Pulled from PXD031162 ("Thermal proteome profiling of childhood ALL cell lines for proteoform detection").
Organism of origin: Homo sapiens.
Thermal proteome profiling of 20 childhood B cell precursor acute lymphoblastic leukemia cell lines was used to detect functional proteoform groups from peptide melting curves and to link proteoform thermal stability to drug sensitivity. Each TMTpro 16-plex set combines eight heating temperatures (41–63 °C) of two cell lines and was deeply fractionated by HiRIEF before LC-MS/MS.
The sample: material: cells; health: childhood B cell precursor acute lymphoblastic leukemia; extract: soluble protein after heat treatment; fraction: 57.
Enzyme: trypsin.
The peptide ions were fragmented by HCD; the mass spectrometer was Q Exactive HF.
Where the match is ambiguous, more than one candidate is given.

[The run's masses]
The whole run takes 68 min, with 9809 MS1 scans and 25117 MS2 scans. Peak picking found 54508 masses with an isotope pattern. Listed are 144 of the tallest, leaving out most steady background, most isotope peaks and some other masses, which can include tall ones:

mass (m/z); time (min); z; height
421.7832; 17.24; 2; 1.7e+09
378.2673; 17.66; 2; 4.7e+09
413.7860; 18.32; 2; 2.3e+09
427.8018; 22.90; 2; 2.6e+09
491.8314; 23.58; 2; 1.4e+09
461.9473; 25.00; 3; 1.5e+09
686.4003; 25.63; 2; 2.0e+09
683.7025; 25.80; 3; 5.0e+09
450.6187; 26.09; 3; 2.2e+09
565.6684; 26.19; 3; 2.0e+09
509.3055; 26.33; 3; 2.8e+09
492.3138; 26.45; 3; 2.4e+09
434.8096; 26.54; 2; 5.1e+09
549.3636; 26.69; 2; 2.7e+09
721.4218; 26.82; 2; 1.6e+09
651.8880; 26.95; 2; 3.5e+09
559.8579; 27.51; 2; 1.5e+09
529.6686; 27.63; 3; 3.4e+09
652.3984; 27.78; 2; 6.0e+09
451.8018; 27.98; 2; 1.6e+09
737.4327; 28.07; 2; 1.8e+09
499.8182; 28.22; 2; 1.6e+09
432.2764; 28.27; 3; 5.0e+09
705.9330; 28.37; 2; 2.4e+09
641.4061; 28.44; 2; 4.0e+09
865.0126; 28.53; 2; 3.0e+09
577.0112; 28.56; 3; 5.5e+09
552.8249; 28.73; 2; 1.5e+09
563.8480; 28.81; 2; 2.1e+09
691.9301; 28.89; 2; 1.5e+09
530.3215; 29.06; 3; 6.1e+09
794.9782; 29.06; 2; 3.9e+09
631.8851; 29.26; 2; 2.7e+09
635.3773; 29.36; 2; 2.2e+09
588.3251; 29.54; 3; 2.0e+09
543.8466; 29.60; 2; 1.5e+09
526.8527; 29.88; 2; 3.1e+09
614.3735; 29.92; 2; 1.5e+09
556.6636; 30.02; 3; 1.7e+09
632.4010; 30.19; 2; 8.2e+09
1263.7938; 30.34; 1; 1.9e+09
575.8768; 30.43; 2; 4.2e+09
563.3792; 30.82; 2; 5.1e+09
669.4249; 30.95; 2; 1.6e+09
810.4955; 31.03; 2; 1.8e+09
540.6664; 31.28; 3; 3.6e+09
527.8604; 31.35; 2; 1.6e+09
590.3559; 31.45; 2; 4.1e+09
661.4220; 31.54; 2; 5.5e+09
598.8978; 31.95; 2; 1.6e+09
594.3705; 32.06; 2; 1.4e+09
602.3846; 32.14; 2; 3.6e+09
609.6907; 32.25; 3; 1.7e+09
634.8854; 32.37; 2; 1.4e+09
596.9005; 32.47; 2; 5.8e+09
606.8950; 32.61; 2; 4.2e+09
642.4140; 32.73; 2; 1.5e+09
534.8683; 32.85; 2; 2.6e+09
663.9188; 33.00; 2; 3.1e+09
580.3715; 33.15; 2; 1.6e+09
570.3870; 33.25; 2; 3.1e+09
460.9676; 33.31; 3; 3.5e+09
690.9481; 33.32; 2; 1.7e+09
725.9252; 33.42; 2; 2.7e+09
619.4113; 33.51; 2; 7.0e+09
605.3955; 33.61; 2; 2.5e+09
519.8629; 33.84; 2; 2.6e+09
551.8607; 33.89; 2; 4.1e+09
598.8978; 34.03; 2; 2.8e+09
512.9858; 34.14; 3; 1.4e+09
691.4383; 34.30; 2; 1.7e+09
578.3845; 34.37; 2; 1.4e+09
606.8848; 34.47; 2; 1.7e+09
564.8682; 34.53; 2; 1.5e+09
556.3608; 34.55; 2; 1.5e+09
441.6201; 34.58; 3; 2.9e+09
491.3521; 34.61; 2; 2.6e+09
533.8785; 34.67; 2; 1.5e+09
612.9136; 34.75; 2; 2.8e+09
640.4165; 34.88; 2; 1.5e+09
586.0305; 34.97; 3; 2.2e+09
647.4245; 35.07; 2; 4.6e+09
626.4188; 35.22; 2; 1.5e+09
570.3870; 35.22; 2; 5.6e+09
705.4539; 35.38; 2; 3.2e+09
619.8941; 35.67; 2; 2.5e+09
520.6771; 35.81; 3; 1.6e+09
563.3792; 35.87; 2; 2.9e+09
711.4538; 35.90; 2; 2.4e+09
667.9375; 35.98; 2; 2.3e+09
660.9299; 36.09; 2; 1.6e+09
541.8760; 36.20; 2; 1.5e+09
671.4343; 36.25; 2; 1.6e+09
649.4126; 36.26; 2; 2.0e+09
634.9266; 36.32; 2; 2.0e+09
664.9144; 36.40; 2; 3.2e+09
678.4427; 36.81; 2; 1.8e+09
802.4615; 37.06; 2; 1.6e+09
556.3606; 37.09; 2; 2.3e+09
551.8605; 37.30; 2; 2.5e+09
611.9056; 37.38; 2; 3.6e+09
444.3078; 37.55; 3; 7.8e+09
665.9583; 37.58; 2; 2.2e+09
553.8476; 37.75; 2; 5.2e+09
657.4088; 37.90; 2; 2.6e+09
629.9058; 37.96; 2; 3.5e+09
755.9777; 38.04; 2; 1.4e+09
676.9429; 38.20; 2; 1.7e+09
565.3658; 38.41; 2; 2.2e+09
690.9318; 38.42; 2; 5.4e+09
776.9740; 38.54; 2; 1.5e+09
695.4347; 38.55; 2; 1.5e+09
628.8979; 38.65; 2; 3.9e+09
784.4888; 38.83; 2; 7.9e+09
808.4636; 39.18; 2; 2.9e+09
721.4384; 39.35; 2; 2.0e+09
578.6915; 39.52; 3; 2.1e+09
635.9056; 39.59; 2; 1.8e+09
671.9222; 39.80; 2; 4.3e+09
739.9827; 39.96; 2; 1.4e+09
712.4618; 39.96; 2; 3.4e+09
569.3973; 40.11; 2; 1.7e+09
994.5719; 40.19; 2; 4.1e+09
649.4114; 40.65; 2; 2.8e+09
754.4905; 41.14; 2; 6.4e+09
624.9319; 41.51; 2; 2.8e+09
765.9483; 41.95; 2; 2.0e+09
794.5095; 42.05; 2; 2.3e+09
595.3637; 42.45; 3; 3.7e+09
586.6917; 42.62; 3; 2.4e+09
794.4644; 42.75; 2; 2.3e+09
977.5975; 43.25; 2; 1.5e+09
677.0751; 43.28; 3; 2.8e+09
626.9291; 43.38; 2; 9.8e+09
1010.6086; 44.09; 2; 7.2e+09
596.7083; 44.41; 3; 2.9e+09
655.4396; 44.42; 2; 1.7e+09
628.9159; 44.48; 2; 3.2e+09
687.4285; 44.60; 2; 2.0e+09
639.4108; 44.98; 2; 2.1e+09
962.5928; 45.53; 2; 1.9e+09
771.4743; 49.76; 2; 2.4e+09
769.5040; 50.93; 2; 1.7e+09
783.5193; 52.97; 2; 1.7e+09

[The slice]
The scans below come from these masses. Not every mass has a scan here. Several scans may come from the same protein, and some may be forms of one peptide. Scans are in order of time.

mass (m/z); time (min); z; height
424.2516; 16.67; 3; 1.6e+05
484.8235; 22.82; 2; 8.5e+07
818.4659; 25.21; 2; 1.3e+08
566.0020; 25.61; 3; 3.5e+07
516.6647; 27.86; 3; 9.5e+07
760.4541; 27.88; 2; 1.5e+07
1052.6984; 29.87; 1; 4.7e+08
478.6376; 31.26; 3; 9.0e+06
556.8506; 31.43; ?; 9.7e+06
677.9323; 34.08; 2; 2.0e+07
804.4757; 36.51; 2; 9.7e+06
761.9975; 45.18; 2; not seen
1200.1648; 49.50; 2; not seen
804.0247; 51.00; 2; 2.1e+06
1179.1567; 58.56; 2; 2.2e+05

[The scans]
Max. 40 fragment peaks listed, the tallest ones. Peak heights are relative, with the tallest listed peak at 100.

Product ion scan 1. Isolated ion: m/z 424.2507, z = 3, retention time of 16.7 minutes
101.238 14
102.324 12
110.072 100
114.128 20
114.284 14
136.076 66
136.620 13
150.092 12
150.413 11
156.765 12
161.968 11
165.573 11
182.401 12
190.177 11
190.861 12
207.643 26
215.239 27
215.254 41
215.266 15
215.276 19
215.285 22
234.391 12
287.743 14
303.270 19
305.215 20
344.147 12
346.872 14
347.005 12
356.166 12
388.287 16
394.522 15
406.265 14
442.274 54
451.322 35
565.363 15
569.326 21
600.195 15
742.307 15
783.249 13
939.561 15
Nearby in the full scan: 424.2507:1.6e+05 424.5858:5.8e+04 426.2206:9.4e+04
Top hit: none found

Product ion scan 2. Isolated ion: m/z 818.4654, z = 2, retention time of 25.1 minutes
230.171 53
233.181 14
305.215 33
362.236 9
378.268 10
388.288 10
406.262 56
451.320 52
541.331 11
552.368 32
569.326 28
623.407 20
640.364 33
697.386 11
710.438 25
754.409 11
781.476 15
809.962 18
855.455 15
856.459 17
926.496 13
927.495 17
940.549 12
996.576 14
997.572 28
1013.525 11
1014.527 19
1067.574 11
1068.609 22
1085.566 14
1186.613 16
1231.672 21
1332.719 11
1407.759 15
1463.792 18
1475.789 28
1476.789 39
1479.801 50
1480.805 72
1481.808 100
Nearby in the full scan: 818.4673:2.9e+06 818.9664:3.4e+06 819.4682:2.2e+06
Top hit: [TMTpro]-TYAGGTASATK[TMTpro]
Posterior probability: 99%
Annotated peaks:
m/z 451.320: y1
m/z 552.368: y2
m/z 623.407: y3
m/z 710.438: y4
m/z 781.476: y5
m/z 996.576: y8
m/z 406.262: b1
m/z 569.326: b2
m/z 640.364: b3
m/z 697.386: b4
m/z 754.409: b5
m/z 855.455: b6
m/z 926.496: b7
m/z 1013.525: b8
m/z 378.268: a1
m/z 541.331: a2
m/z 305.215: tag ion
m/z 856.459: b6 M+1

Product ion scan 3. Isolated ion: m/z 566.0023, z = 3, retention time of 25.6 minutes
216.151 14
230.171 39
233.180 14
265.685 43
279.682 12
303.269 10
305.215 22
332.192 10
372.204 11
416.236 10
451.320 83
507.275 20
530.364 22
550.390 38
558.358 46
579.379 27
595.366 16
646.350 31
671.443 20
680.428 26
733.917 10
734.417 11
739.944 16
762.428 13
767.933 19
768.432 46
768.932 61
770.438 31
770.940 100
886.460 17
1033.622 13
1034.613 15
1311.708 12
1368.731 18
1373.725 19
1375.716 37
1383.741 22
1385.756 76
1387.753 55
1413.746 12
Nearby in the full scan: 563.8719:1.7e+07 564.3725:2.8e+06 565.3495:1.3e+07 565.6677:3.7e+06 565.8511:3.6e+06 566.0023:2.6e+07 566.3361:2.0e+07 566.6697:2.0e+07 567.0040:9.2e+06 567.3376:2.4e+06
Top hit: [TMTpro]-SDRPE[Methyl]LTGAK[TMTpro]
Posterior probability: 85%
Annotated peaks:
m/z 451.320: y1
m/z 579.379: y3
m/z 680.428: y4
m/z 1033.622: y7
m/z 595.366: y8++
m/z 507.275: b2
m/z 332.192: b3++
m/z 646.350: b3-NH3
m/z 372.204: b4-NH3++
m/z 886.460: b5-NH3
m/z 305.215: tag ion

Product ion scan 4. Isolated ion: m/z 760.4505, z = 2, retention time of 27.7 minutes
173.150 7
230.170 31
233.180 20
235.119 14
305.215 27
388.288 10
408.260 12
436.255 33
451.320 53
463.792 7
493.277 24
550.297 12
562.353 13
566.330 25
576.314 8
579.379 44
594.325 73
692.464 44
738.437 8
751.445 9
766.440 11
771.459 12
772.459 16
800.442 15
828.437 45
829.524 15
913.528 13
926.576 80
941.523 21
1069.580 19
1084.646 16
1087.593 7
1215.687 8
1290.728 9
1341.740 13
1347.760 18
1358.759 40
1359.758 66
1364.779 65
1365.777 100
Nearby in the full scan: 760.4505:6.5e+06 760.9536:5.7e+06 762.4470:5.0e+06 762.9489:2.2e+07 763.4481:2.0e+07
Top hit: [TMTpro]-MGTPHLQK[TMTpro]
Posterior probability: 99%
Annotated peaks:
m/z 451.320: y1
m/z 579.379: y2
m/z 692.464: y3
m/z 829.524: y4
m/z 926.576: y5
m/z 463.792: y5++
m/z 1084.646: y7
m/z 436.255: b1
m/z 493.277: b2
m/z 594.325: b3
m/z 828.437: b5
m/z 941.523: b6
m/z 1069.580: b7
m/z 562.353: y2-NH3
m/z 576.314: b3-H2O
m/z 408.260: a1
m/z 566.330: a3
m/z 800.442: a5
m/z 913.528: a6
m/z 751.445: p-H2O++
m/z 235.119: internal PH
m/z 305.215: tag ion

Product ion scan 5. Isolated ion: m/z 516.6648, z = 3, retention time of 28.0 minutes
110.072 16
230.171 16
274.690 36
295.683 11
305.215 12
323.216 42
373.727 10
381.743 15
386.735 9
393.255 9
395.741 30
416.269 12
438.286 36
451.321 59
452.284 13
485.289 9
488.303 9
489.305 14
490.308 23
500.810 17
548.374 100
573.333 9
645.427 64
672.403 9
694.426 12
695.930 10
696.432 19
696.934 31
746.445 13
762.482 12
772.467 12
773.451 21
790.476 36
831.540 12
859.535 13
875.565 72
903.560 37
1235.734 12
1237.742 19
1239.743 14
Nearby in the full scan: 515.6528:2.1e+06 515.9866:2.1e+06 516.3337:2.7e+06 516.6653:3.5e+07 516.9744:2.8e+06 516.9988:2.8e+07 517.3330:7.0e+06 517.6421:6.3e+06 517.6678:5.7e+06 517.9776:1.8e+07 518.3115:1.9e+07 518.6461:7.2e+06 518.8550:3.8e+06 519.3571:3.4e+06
Top hit: [TMTpro]-REVTIPPK[TMTpro]
Posterior probability: 99%
Annotated peaks:
m/z 451.321: y1
m/z 548.374: y2
m/z 274.690: y2++
m/z 645.427: y3
m/z 323.216: y3++
m/z 295.683: b2++
m/z 790.476: b4
m/z 395.741: b4++
m/z 903.560: b5
m/z 452.284: b5++
m/z 500.810: b6++
m/z 573.333: b2-NH3
m/z 672.403: b3-NH3
m/z 772.467: b4-H2O
m/z 773.451: b4-NH3
m/z 386.735: b4-H2O++
m/z 762.482: a4
m/z 875.565: a5
m/z 305.215: tag ion

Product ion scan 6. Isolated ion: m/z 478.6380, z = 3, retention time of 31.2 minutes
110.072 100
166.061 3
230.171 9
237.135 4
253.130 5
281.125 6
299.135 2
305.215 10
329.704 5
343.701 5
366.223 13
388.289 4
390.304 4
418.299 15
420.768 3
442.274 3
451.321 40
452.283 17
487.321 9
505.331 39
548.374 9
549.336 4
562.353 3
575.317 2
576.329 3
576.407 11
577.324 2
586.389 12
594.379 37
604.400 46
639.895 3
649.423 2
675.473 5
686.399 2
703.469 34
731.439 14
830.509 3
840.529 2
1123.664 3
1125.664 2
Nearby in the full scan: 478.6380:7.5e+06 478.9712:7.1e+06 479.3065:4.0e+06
Top hit: [TMTpro]-LSVVHE[Methyl]K[TMTpro]
Posterior probability: 90%
Annotated peaks:
m/z 451.321: y1
m/z 594.379: y2
m/z 731.439: y3
m/z 366.223: y3++
m/z 830.509: y4
m/z 418.299: b1
m/z 505.331: b2
m/z 604.400: b3
m/z 703.469: b4
m/z 840.529: b5
m/z 420.768: b5++
m/z 487.321: b2-H2O
m/z 586.389: b3-H2O
m/z 390.304: a1
m/z 576.407: a3
m/z 675.473: a4
m/z 237.135: internal VH
m/z 253.130: internal HE[Methyl]-CO
m/z 281.125: internal HE[Methyl]
m/z 110.072: immonium H
m/z 305.215: tag ion

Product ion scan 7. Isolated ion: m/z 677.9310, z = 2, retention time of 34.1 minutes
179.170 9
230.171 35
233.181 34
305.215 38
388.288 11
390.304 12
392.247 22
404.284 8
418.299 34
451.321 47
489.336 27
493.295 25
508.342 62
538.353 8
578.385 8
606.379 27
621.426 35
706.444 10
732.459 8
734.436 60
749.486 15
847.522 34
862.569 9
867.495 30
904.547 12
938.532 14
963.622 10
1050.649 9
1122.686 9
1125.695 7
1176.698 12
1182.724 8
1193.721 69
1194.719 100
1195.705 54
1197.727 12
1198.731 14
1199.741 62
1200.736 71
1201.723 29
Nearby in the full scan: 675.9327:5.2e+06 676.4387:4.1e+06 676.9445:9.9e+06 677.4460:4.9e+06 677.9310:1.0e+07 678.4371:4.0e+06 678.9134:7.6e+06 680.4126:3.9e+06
Top hit: [TMTpro]-STLQIGK[TMTpro]
Posterior probability: 99%
Annotated peaks:
m/z 451.321: y1
m/z 508.342: y2
m/z 621.426: y3
m/z 749.486: y4
m/z 862.569: y5
m/z 963.622: y6
m/z 392.247: b1
m/z 493.295: b2
m/z 606.379: b3
m/z 734.436: b4
m/z 847.522: b5
m/z 904.547: b6
m/z 732.459: y4-NH3
m/z 578.385: a3
m/z 706.444: a4
m/z 305.215: tag ion

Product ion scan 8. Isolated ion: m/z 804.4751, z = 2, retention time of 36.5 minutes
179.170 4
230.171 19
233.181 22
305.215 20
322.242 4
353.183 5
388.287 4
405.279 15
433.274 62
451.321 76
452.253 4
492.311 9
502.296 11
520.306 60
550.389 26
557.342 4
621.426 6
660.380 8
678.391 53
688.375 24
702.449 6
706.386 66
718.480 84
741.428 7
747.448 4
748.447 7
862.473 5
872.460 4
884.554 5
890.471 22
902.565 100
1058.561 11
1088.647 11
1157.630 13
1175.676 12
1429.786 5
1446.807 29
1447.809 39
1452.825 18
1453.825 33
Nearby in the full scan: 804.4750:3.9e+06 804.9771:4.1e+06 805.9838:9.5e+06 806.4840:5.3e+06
Top hit: [TMTpro]-QSWPSPAVK[TMTpro]
Posterior probability: 99%
Annotated peaks:
m/z 451.321: y1
m/z 550.389: y2
m/z 621.426: y3
m/z 718.480: y4
m/z 902.565: y6
m/z 1088.647: y7
m/z 1175.676: y8
m/z 433.274: b1
m/z 520.306: b2
m/z 706.386: b3
m/z 890.471: b5
m/z 1058.561: b7
m/z 1157.630: b8
m/z 884.554: y6-H2O
m/z 502.296: b2-H2O
m/z 688.375: b3-H2O
m/z 872.460: b5-H2O
m/z 405.279: a1
m/z 492.311: a2
m/z 678.391: a3
m/z 862.473: a5
m/z 353.183: internal PSPA
m/z 452.253: internal PSPAV
m/z 305.215: tag ion

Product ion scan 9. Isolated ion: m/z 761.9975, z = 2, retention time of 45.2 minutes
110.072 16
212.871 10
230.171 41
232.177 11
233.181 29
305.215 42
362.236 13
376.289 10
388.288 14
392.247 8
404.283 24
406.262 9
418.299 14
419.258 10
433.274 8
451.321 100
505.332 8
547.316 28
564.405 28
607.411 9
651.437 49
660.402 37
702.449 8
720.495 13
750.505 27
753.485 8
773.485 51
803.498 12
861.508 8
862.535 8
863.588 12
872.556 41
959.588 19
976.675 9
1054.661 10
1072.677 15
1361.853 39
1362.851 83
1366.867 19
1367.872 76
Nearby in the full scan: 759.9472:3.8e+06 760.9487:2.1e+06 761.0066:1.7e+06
Top hit: [TMTpro]-GGQLLVSLK[TMTpro]
Posterior probability: 99%
Annotated peaks:
m/z 451.321: y1
m/z 564.405: y2
m/z 651.437: y3
m/z 750.505: y4
m/z 863.588: y5
m/z 976.675: y6
m/z 362.236: b1
m/z 419.258: b2
m/z 547.316: b3
m/z 660.402: b4
m/z 773.485: b5
m/z 872.556: b6
m/z 959.588: b7
m/z 1072.677: b8
m/z 1054.661: b8-H2O
m/z 753.485: p-NH3++
m/z 305.215: tag ion

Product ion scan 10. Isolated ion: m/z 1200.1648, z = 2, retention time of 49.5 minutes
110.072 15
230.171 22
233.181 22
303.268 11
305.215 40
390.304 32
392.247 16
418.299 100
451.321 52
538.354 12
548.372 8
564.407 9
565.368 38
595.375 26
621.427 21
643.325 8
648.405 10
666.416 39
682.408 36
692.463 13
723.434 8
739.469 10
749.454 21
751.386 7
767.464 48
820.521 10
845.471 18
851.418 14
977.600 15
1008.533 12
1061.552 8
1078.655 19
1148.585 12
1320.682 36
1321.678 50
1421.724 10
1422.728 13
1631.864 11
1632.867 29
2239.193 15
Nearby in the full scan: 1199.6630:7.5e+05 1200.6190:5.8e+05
Top hit: [TMTpro]-IFTTPLTPSQYYSGSK[TMTpro] via the M+1 peak
Posterior probability: 99%
Annotated peaks:
m/z 451.321: y1
m/z 538.354: y2
m/z 595.375: y3
m/z 682.408: y4
m/z 845.471: y5
m/z 1008.533: y6
m/z 1320.682: y9
m/z 1421.724: y10
m/z 1631.864: y12
m/z 418.299: b1
m/z 565.368: b2
m/z 666.416: b3
m/z 767.464: b4
m/z 977.600: b6
m/z 1078.655: b7
m/z 648.405: b3-H2O
m/z 749.454: b4-H2O
m/z 390.304: a1
m/z 739.469: a4
m/z 305.215: tag ion
m/z 1321.678: y9 M+1
m/z 1422.728: y10 M+1
m/z 1632.867: y12 M+1

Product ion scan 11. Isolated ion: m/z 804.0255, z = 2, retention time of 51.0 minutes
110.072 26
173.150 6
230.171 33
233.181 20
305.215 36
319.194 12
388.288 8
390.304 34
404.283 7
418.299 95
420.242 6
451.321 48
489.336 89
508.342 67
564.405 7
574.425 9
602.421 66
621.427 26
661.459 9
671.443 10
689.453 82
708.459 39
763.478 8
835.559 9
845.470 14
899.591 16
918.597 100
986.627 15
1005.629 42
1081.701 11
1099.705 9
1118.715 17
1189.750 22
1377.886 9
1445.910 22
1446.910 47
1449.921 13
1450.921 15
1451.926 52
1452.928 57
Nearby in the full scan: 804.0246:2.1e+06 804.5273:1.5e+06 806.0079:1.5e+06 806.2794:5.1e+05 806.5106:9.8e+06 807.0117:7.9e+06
Top hit: [TMTpro]-LALSPLSLGK[TMTpro]
Posterior probability: 99%
Annotated peaks:
m/z 451.321: y1
m/z 508.342: y2
m/z 621.427: y3
m/z 708.459: y4
m/z 918.597: y6
m/z 1005.629: y7
m/z 1118.715: y8
m/z 1189.750: y9
m/z 418.299: b1
m/z 489.336: b2
m/z 602.421: b3
m/z 689.453: b4
m/z 899.591: b6
m/z 986.627: b7
m/z 1099.705: b8
m/z 671.443: b4-H2O
m/z 1081.701: b8-H2O
m/z 390.304: a1
m/z 574.425: a3
m/z 661.459: a4
m/z 305.215: tag ion

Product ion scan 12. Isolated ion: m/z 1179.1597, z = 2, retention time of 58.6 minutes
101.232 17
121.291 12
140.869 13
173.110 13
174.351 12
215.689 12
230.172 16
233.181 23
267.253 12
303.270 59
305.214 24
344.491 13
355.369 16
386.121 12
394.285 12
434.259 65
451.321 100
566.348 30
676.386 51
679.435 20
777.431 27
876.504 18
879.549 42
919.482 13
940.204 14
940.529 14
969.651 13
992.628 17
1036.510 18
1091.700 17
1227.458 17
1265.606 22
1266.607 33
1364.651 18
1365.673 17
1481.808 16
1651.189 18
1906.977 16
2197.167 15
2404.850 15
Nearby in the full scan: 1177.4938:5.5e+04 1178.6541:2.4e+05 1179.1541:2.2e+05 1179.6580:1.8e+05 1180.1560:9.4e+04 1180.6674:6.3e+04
Top hit: [TMTpro]-ELETVC[Carbamidomethyl]NDVLSLLDK[TMTpro] via the M+1 peak
Posterior probability: 95%
Annotated peaks:
m/z 451.321: y1
m/z 566.348: y2
m/z 679.435: y3
m/z 879.549: y5
m/z 992.628: y6
m/z 1091.700: y7
m/z 434.259: b1
m/z 676.386: b3
m/z 777.431: b4
m/z 876.504: b5
m/z 1265.606: b8
m/z 1364.651: b9
m/z 305.214: tag ion
m/z 1266.607: b8 M+1

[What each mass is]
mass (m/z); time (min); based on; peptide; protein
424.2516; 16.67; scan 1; unlabelled; -
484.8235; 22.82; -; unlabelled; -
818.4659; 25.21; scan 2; [TMTpro]-TYAGGTASATK[TMTpro]; CAST
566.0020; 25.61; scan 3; [TMTpro]-SDRPE[Methyl]LTGAK[TMTpro]; ETFA
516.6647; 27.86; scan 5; [TMTpro]-REVTIPPK[TMTpro]; CAST (or a close relative)
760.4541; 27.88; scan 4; [TMTpro]-MGTPHLQK[TMTpro]; DNM2 (or a close relative)
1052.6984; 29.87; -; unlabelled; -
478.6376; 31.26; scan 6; [TMTpro]-LSVVHE[Methyl]K[TMTpro]; CAST (or a close relative)
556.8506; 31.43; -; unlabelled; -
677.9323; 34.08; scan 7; [TMTpro]-STLQIGK[TMTpro]; CENPF
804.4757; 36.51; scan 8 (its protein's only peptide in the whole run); [TMTpro]-QSWPSPAVK[TMTpro]; ANKLE2 (rests on one peptide)
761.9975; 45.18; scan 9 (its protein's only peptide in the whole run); [TMTpro]-GGQLLVSLK[TMTpro]; UTP15 (rests on one peptide)
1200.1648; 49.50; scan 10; [TMTpro]-IFTTPLTPSQYYSGSK[TMTpro] via the M+1 peak; CENPF
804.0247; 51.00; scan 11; [TMTpro]-LALSPLSLGK[TMTpro]; CENPF
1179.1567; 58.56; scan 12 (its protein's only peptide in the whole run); [TMTpro]-ELETVC[Carbamidomethyl]NDVLSLLDK[TMTpro] via the M+1 peak; YWHAH (rests on one peptide)

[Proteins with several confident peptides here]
- Scans 2, 5 and 6: 3 peptides of Isoform 5 of Calpastatin (CAST, P20810-5). These scans cover residues 60-70, 105-111 and 258-265 of its 756 residues. 2 of the peptides could also come from a close relative.
- Scans 7, 10 and 11: 3 peptides of Centromere protein F (CENPF, P49454). These scans cover residues 148-163, 257-263 and 3020-3029 of its 3114 residues.